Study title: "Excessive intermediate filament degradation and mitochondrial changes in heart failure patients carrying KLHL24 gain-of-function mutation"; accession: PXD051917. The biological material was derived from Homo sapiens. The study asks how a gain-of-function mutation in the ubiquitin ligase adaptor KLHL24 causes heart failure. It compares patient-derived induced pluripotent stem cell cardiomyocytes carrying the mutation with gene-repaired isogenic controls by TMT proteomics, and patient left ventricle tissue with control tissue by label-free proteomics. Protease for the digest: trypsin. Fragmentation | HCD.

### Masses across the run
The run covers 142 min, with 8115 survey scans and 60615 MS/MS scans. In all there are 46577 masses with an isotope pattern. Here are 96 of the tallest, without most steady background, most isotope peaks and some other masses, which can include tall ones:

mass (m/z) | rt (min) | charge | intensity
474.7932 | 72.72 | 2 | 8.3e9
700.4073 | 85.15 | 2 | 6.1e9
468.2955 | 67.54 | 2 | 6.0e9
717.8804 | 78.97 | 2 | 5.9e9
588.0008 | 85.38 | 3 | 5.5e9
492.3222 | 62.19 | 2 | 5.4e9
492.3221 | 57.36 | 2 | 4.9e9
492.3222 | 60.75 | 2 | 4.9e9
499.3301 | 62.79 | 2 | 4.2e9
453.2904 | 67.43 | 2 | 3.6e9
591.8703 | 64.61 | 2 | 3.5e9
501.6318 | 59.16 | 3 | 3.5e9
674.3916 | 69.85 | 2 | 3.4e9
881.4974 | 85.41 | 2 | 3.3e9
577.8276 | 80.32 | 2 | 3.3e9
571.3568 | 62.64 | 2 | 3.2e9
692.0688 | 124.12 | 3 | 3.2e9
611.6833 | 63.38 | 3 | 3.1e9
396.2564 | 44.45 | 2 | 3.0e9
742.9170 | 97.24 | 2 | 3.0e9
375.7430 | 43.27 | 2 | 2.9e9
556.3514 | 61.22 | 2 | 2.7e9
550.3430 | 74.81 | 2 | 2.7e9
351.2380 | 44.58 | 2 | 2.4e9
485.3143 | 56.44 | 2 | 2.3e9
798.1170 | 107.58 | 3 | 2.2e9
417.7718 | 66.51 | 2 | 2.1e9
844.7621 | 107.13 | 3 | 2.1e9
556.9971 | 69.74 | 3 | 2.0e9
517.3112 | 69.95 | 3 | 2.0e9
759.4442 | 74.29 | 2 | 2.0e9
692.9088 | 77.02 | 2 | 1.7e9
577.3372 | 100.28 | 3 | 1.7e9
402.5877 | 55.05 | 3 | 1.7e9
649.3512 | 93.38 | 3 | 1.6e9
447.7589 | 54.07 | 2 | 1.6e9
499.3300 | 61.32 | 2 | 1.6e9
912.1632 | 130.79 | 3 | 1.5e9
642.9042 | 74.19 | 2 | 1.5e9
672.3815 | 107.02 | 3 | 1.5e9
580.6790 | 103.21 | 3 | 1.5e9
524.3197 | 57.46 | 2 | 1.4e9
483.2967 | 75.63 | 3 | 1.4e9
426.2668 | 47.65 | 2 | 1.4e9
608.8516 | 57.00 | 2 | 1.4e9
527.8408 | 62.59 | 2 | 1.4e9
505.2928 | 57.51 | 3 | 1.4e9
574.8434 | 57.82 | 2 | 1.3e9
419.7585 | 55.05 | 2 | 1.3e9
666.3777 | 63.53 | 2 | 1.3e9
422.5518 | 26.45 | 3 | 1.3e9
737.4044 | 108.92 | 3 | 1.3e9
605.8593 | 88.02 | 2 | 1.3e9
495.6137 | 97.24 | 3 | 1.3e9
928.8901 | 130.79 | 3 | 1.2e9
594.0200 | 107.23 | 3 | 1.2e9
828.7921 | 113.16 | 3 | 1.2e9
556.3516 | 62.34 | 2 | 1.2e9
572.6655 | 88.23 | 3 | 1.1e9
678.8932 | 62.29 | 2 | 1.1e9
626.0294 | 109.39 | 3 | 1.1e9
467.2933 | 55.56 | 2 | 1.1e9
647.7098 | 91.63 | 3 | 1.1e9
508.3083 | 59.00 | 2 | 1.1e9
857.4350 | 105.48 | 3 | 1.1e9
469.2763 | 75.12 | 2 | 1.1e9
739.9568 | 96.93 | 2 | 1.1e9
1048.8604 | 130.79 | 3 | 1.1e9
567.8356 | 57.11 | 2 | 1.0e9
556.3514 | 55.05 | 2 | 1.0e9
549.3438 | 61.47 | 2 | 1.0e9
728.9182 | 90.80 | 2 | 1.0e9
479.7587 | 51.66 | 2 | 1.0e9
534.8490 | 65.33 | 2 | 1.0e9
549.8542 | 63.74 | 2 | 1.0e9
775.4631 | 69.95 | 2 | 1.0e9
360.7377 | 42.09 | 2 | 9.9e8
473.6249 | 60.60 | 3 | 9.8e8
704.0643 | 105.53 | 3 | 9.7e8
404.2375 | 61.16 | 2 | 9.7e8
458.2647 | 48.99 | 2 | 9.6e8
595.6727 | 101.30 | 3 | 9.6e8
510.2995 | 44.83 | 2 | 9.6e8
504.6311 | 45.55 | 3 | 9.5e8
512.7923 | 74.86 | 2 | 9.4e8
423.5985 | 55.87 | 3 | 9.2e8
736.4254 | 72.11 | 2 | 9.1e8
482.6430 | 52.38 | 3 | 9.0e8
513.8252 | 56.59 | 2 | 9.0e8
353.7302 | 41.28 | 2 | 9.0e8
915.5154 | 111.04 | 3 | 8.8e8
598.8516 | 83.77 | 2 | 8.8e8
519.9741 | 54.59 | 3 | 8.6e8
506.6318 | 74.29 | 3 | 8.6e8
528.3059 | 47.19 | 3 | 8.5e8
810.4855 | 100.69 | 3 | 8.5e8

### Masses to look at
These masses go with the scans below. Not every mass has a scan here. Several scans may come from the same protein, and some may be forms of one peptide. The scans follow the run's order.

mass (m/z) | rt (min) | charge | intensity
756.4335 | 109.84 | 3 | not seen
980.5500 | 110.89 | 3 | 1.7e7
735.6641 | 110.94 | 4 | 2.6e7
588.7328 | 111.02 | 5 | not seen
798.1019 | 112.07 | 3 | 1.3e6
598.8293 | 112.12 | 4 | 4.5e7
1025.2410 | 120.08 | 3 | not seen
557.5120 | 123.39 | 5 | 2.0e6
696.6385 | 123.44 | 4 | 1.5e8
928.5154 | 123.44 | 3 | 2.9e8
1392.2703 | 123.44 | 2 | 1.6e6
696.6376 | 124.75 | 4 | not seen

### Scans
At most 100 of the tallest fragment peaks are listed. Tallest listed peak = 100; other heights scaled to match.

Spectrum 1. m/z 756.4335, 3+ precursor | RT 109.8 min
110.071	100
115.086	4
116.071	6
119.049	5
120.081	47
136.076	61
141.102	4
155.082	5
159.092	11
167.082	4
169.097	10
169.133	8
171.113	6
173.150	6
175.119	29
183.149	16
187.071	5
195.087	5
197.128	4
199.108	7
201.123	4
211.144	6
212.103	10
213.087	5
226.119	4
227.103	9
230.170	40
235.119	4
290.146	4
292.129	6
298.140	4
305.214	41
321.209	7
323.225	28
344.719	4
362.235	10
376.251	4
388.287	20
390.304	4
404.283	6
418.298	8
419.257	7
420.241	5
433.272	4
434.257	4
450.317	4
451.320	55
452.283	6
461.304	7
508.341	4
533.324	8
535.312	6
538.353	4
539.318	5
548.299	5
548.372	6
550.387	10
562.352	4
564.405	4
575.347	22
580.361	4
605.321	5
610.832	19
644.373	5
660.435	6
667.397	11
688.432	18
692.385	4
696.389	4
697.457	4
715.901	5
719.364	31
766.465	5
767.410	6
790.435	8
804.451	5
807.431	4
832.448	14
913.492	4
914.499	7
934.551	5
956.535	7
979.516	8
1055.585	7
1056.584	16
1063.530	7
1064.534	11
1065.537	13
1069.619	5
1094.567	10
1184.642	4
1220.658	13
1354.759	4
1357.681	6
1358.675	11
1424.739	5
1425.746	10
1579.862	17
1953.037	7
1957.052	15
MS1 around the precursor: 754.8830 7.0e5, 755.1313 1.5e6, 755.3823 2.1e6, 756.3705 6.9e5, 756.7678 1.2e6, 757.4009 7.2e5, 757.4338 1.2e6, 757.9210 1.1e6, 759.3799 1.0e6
Identified fragments:
451.320	y1 +K[TMTpro]
580.361	y2 +E
667.397	y3 +S
766.465	y4 +V
419.257	y5++ +A
934.551	y6 +P
1184.642	y8 +D[Cation:Na]L
1354.759	y10 +AV
1579.862	y13 +PGA
790.435	y13++
362.235	b1 +[TMTpro]-G
461.304	b2 +V
575.347	b3 +N
688.432	b4 +L
1220.658	b10
562.352	y2-H2O
660.435	a4
305.214	intact tag
Candidates:
1. [TMTpro]-GVNLPGAAVDLPAVSEK[TMTpro] with a sodium ion in place of a proton (+21.982 Da) (unlocalised) [probable, 90%]
From: Pyruvate kinase PKM (PKM, P14618)

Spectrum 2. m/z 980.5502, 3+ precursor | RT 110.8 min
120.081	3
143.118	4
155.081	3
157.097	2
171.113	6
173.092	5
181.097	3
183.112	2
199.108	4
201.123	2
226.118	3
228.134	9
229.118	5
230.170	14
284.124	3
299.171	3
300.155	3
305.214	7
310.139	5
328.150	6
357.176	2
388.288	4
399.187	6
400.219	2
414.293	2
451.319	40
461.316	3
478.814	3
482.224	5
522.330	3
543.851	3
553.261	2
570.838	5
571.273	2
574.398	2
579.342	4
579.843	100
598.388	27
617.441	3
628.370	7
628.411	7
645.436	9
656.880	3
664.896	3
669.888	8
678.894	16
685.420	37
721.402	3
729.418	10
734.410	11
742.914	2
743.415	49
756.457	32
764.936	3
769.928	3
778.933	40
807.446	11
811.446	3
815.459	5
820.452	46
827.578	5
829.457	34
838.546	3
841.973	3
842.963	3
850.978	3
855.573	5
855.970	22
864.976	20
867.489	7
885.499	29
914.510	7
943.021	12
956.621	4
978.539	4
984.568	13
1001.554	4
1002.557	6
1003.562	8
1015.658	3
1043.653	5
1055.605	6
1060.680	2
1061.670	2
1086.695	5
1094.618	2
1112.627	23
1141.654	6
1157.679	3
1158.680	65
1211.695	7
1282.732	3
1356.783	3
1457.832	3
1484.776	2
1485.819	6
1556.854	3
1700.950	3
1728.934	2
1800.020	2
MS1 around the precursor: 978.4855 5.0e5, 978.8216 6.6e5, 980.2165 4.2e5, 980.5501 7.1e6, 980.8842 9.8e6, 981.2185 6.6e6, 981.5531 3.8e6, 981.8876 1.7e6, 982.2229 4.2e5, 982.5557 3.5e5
Identified fragments:
451.319	y1 +K[TMTpro]
598.388	y2 +F
685.420	y3 +S
756.457	y4 +A
885.499	y5 +E
984.568	y6 +V
1055.605	y7 +A
1112.627	y8 +G
1211.695	y9 +V
1282.732	y10 +A
842.963	y14++
461.316	b1 +[TMTpro]-R
574.398	b2 +L
645.436	b3 +A
855.573	b5 +PI
956.621	b6 +T
478.814	b6++
1043.653	b7 +S
522.330	b7++
1158.680	b8 +D
579.843	b8++
628.370	b9++ +P
1356.783	b10 +T
678.894	b10++
1485.819	b11 +E
743.415	b11++
1556.854	b12 +A
778.933	b12++
829.457	b13++ +T
1728.934	b14 +A
864.976	b14++
914.510	b15++ +V
943.021	b16++ +G
978.539	b17++ +A
867.489	y5-H2O
1094.618	y8-H2O
628.411	b3-NH3
838.546	b5-NH3
1141.654	b8-NH3
570.838	b8-H2O++
669.888	b10-H2O++
734.410	b11-H2O++
769.928	b12-H2O++
820.452	b13-H2O++
855.970	b14-H2O++
617.441	a3
827.578	a5
1015.658	a7
1457.832	a11
1700.950	a14
143.118	internal AV-CO
155.081	internal AT-H2O
157.097	internal VG
171.113	internal AV
173.092	internal AT
181.097	internal PT-H2O
199.108	internal PT
201.123	internal VE-CO
228.134	internal AVG
229.118	internal VE
299.171	internal AVGA
300.155	internal AVE
310.139	internal PTE-H2O
328.150	internal PTE
357.176	internal GAVE
399.187	internal PTEA
571.273	internal PTEATA
120.081	immonium F
305.214	intact tag
Candidates:
1. [TMTpro]-RLAPITSDPTEATAVGAVEASFK[TMTpro] [confident, 99%]
From: Pyruvate kinase PKM (PKM, P14618)

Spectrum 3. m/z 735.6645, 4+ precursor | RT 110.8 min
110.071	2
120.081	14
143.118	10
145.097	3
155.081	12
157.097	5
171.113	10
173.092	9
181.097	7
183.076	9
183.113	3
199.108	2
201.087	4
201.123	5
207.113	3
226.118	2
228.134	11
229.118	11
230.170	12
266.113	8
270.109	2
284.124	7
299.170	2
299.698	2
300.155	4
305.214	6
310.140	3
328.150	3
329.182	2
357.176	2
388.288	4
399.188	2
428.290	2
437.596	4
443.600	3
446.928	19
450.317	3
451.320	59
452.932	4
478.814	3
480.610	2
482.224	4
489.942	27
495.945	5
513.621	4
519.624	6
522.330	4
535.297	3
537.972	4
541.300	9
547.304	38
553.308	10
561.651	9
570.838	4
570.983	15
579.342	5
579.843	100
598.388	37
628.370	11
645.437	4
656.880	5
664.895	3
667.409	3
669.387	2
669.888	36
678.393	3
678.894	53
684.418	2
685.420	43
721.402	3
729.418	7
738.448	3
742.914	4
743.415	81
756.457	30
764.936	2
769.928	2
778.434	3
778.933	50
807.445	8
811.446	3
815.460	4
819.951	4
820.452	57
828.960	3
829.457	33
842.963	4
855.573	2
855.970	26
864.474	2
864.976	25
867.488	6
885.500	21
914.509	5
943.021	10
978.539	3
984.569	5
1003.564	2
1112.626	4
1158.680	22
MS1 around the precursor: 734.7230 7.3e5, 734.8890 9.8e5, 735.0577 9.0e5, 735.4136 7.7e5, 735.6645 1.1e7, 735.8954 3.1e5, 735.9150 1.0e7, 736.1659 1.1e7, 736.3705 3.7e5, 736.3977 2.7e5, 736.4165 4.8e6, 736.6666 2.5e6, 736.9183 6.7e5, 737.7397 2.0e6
Same neutral mass as scan 2, at another charge and at about the same time. The peaks in common include that scan's y1, y2, y3, y4, y5, y6, y8 and y14++.
Identified fragments:
451.320	y1 +K[TMTpro]
598.388	y2 +F
299.698	y2++
685.420	y3 +S
756.457	y4 +A
885.500	y5 +E
984.569	y6 +V
1112.626	y8 +GA
842.963	y14++
645.437	b3 +[TMTpro]-RLA
855.573	b5 +PI
428.290	b5++
478.814	b6++ +T
522.330	b7++ +S
1158.680	b8 +D
579.843	b8++
628.370	b9++ +P
678.894	b10++ +T
743.415	b11++ +E
778.933	b12++ +A
829.457	b13++ +T
864.976	b14++ +A
914.509	b15++ +V
943.021	b16++ +G
978.539	b17++ +A
667.409	y3-H2O
738.448	y4-H2O
867.488	y5-H2O
570.838	b8-H2O++
669.888	b10-H2O++
769.928	b12-H2O++
820.452	b13-H2O++
855.970	b14-H2O++
143.118	internal AV-CO
145.097	internal AT-CO
155.081	internal AT-H2O
157.097	internal VG
171.113	internal AV
173.092	internal AT
181.097	internal PT-H2O
183.076	internal EA-H2O
199.108	internal PT
201.087	internal EA
201.123	internal VE-CO
228.134	internal AVG
229.118	internal VE
299.170	internal AVGA
300.155	internal AVE
310.140	internal PTE-H2O
328.150	internal PTE
329.182	internal TAVG
357.176	internal GAVE
399.188	internal PTEA
120.081	immonium F
305.214	intact tag
Candidates:
1. [TMTpro]-RLAPITSDPTEATAVGAVEASFK[TMTpro] [confident, 99%]
From: Pyruvate kinase PKM (PKM, P14618)

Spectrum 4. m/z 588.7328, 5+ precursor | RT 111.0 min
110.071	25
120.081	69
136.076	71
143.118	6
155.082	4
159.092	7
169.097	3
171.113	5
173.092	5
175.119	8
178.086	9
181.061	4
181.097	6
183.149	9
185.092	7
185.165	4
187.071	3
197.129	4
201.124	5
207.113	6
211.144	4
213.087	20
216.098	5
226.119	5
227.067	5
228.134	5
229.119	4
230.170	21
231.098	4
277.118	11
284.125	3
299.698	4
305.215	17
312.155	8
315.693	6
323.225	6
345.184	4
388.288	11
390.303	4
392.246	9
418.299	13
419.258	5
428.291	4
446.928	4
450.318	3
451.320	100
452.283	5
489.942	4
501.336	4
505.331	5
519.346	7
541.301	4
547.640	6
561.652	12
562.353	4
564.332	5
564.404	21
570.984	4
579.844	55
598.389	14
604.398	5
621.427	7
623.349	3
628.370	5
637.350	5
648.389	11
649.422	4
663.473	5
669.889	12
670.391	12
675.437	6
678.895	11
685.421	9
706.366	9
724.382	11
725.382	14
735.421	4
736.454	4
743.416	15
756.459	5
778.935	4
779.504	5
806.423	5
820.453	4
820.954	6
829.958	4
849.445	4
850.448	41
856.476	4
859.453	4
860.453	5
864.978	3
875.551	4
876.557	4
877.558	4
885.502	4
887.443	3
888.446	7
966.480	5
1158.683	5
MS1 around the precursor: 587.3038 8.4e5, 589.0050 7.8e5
The same neutral mass as scan 2, at another charge and at about the same time. Recurring here: that scan's b11++, b12++, b14++, y1, y2, y3, y4 and y5.
Identified fragments:
451.320	y1 +K[TMTpro]
598.389	y2 +F
299.698	y2++
685.421	y3 +S
756.459	y4 +A
885.502	y5 +E
323.225	b3++ +[TMTpro]-RLA
428.291	b5++ +PI
1158.683	b8 +TSD
579.844	b8++
628.370	b9++ +P
678.895	b10++ +T
743.416	b11++ +E
778.935	b12++ +A
864.978	b14++ +TA
669.889	b10-H2O++
820.453	b13-H2O++
228.134	internal AVG
120.081	immonium F
305.215	intact tag
670.391	b10-H2O++ isotope
820.954	b13-H2O++ isotope
Candidates:
1. [TMTpro]-RLAPITSDPTEATAVGAVEASFK[TMTpro] [confident, 98%]
From: Pyruvate kinase PKM (PKM, P14618)
Probable second peptide in the scan: [TMTpro]-SSGTSYPDVLK[TMTpro] (3+, m/z 588.00): y2 564.404, b4 637.350, y3 663.473, b5 724.382, y5 875.551, b6 887.443

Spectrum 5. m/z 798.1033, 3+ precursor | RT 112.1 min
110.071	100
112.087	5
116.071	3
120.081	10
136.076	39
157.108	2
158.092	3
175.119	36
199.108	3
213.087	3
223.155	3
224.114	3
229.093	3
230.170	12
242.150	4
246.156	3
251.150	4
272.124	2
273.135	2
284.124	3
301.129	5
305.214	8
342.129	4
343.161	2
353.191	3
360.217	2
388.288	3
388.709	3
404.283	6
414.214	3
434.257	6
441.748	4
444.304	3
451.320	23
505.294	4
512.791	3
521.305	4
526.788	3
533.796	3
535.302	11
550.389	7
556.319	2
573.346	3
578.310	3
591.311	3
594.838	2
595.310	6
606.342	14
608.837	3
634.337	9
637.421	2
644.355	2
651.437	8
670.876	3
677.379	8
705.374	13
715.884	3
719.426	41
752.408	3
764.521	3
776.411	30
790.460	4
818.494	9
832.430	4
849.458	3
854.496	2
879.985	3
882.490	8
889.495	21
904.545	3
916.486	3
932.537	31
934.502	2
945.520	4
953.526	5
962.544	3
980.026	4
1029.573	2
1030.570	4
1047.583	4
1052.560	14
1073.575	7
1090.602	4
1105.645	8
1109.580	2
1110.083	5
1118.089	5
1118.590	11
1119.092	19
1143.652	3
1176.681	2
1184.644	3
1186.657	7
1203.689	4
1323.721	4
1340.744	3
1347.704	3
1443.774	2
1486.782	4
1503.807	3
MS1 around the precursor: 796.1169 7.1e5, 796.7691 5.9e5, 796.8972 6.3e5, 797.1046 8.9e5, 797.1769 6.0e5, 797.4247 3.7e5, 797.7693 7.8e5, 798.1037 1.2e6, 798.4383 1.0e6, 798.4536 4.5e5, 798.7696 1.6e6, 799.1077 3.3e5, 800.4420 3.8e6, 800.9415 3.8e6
Identified fragments:
175.119	y1 +R
444.304	y3 +LR
573.346	y4 +E
849.458	y6 +FE
962.544	y7 +L
1090.602	y8 +Q
1203.689	y9 +L
1340.744	y10 +H
670.876	y10++
1503.807	y11 +Y
752.408	y11++
879.985	y14++ +AAI
980.026	y16++ +AE
434.257	b1 +[TMTpro]-E
505.294	b2 +A
634.337	b3 +E
705.374	b4 +A
776.411	b5 +A
889.495	b6 +I
1052.560	b7 +Y
595.310	b8++ +H
715.884	b10++ +LQ
157.108	y1-H2O
158.092	y1-NH3
556.319	y4-NH3
832.430	y6-NH3
945.520	y7-NH3
1073.575	y8-NH3
1186.657	y9-NH3
1323.721	y10-NH3
1486.782	y11-NH3
606.342	a3
677.379	a4
223.155	internal HL-CO
242.150	internal LQ
251.150	internal HL
272.124	internal AEA
273.135	internal YH-CO
301.129	internal YH
343.161	internal AEAA
414.214	internal IYH
110.071	immonium H
112.087	immonium R-NH3
120.081	immonium F
136.076	immonium Y
305.214	intact tag
Candidates:
1. [TMTpro]-EAEAAIYHLQLFEELRR [confident, 99%]
From: Pyruvate kinase PKM (PKM, P14618)
Probable second peptide in the scan: [TMTpro]-VSLDVNHFAPDELTVK[TMTpro] (3+, m/z 798.12): y1 451.320, y2 550.389, y3 651.437, b4 719.426, y4 764.521, b5 818.494, b6 932.537, y7 1105.645, y8 1176.681

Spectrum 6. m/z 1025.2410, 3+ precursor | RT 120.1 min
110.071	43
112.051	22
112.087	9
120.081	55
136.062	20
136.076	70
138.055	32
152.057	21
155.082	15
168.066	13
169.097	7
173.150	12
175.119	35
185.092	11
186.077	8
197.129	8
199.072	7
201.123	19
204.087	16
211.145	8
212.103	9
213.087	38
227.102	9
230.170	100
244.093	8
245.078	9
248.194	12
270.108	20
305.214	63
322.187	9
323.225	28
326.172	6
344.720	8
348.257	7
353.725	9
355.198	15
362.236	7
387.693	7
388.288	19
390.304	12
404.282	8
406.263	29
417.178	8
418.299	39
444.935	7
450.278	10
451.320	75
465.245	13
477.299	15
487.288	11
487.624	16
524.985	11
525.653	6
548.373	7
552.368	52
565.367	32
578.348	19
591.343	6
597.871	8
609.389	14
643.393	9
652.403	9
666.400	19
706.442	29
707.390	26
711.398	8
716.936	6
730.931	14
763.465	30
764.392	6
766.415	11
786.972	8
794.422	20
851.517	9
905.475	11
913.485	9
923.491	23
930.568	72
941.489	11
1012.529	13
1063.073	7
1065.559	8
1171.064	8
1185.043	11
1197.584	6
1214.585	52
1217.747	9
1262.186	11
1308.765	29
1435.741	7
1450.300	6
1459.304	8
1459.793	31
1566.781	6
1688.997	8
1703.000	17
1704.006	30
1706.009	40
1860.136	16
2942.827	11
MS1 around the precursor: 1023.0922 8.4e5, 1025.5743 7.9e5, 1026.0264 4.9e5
Identified fragments:
451.320	y1 +K[TMTpro]
552.368	y2 +T
851.517	y5 +ALD
1217.747	y9
1860.136	y14
930.568	y14++
406.263	b1 +[TMTpro]-T
477.299	b2 +A
578.348	b3 +T
707.390	b4 +E
794.422	b5 +S
941.489	b6 +F
1012.529	b7 +A
1214.585	b9 +SD
326.172	internal DPI
487.288	internal PILY
643.393	internal PILYR
112.087	immonium R-NH3
120.081	immonium F
136.076	immonium Y
305.214	intact tag
Candidates:
1. [TMTpro]-TATESFASDPILYRPVAVALDTK[TMTpro] [confident, 99%]
From: Pyruvate kinase PKM (PKM, P14618)

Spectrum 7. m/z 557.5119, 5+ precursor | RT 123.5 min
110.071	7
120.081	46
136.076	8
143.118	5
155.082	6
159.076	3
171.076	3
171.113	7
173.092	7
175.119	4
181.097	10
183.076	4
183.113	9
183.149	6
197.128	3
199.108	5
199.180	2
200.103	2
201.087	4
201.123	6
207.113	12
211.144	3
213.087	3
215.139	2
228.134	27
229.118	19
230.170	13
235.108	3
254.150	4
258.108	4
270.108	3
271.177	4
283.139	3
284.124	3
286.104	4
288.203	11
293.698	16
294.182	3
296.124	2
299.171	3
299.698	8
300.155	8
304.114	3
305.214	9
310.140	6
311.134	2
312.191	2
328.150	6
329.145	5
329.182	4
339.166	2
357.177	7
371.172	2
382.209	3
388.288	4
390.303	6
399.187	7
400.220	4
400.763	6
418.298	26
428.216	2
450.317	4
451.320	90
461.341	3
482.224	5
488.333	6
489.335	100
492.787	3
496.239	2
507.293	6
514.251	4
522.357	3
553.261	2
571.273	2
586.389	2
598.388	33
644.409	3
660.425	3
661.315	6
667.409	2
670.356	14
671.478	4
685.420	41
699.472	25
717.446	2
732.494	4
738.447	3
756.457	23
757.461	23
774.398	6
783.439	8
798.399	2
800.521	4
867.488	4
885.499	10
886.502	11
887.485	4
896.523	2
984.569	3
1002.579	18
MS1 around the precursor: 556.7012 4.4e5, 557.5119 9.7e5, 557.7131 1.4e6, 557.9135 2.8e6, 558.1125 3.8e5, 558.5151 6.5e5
Against scan 4, this peptide measures about 156.10 Da lighter. The peaks in common include that scan's y1, y2, y2++, y3, y4 and y5. Shifted by that mass: that scan's b8 to 1002.579 (b7 here).
Identified fragments:
451.320	y1 +K[TMTpro]
598.388	y2 +F
299.698	y2++
685.420	y3 +S
756.457	y4 +A
885.499	y5 +E
984.569	y6 +V
492.787	y6++
418.298	b1 +[TMTpro]-L
489.335	b2 +A
586.389	b3 +P
699.472	b4 +I
800.521	b5 +T
1002.579	b7 +SD
667.409	y3-H2O
738.447	y4-H2O
867.488	y5-H2O
390.303	a1
461.341	a2
671.478	a4
143.118	internal AV-CO
155.082	internal AT-H2O
159.076	internal AS
171.113	internal AV
173.092	internal AT
181.097	internal PT-H2O
183.076	internal EA-H2O
183.149	internal PI-CO
197.128	internal IT-H2O
199.108	internal PT
201.087	internal EA
201.123	internal VE-CO
207.113	internal SF-CO
211.144	internal PI
213.087	internal DP
215.139	internal IT
228.134	internal AVG
229.118	internal VE
235.108	internal SF
286.104	internal TSD-H2O
294.182	internal PIT-H2O
299.171	internal AVGA
300.155	internal AVE
304.114	internal TSD
310.140	internal PTE-H2O
312.191	internal PIT
328.150	internal PTE
329.182	internal TAVG
357.177	internal GAVE
399.187	internal PTEA
514.251	internal PITSD
571.273	internal PTEATA
120.081	immonium F
305.214	intact tag
886.502	y5 isotope
Candidates:
1. [TMTpro]-LAPITSDPTEATAVGAVEASFK[TMTpro] [confident, 99%]
From: Pyruvate kinase PKM (PKM, P14618)

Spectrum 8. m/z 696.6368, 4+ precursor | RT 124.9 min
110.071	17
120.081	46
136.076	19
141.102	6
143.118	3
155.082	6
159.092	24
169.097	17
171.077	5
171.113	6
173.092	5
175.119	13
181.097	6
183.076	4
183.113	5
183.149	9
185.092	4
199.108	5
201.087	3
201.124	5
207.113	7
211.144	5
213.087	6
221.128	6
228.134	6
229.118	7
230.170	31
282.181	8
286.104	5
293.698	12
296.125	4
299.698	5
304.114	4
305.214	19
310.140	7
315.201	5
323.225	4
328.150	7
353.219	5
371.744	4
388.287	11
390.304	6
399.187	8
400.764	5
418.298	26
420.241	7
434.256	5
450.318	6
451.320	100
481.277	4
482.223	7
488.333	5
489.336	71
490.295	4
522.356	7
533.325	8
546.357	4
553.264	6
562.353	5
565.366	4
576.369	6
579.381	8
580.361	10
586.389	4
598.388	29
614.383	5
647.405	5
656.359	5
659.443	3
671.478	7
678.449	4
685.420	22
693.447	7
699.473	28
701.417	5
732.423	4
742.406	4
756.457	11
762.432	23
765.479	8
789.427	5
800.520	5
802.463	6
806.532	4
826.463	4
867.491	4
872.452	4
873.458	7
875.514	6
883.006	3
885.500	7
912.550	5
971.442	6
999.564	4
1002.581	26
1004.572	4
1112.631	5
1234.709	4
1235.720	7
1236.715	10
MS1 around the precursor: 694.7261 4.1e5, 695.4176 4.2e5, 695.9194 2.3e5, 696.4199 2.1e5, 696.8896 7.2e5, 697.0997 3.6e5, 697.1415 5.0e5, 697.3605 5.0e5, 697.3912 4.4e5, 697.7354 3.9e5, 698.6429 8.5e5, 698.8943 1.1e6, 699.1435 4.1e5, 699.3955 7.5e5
Same neutral mass as scan 7, at another charge. Recurring here: that scan's b5, b7, y1, y2, y2++, y3, y4 and y5.
Identified fragments:
451.320	y1 +K[TMTpro]
598.388	y2 +F
299.698	y2++
685.420	y3 +S
756.457	y4 +A
885.500	y5 +E
1112.631	y8 +GAV
418.298	b1 +[TMTpro]-L
489.336	b2 +A
586.389	b3 +P
699.473	b4 +I
800.520	b5 +T
1002.581	b7 +SD
867.491	y5-H2O
390.304	a1
671.478	a4
141.102	internal AP-CO
143.118	internal AV-CO
155.082	internal AT-H2O
169.097	internal AP
171.113	internal AV
173.092	internal AT
181.097	internal PT-H2O
183.076	internal EA-H2O
183.149	internal PI-CO
185.092	internal DP-CO
199.108	internal PT
201.087	internal EA
201.124	internal VE-CO
211.144	internal PI
213.087	internal DP
228.134	internal AVG
229.118	internal VE
282.181	internal API
286.104	internal TSD-H2O
304.114	internal TSD
310.140	internal PTE-H2O
328.150	internal PTE
399.187	internal PTEA
120.081	immonium F
305.214	intact tag
Candidates:
1. [TMTpro]-LAPITSDPTEATAVGAVEASFK[TMTpro] [confident, 99%]
From: Pyruvate kinase PKM (PKM, P14618)

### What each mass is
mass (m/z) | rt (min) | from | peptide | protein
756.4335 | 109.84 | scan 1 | [TMTpro]-GVNLPGAAVDLPAVSEK[TMTpro] with a sodium ion in place of a proton (+21.982 Da); the site is not settled | PKM
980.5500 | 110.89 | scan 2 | [TMTpro]-RLAPITSDPTEATAVGAVEASFK[TMTpro] | PKM
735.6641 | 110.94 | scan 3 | [TMTpro]-RLAPITSDPTEATAVGAVEASFK[TMTpro] | PKM
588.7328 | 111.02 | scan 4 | [TMTpro]-RLAPITSDPTEATAVGAVEASFK[TMTpro] | PKM
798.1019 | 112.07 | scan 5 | [TMTpro]-EAEAAIYHLQLFEELRR | PKM
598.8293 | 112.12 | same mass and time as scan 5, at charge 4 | [TMTpro]-EAEAAIYHLQLFEELRR | PKM
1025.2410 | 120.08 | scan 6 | [TMTpro]-TATESFASDPILYRPVAVALDTK[TMTpro] | PKM
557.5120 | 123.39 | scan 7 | [TMTpro]-LAPITSDPTEATAVGAVEASFK[TMTpro] | PKM
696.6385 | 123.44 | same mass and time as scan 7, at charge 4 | [TMTpro]-LAPITSDPTEATAVGAVEASFK[TMTpro] | PKM
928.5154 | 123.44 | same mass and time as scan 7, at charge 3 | [TMTpro]-LAPITSDPTEATAVGAVEASFK[TMTpro] | PKM
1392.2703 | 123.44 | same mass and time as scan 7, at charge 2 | [TMTpro]-LAPITSDPTEATAVGAVEASFK[TMTpro] | PKM
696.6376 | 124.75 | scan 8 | [TMTpro]-LAPITSDPTEATAVGAVEASFK[TMTpro] | PKM

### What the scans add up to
- Scans 1, 2, 3, 4, 5, 6, 7 and 8: 5 peptides of Pyruvate kinase PKM (PKM, P14618). These scans cover residues 93-115, 208-224 and 384-422 of its 531 residues.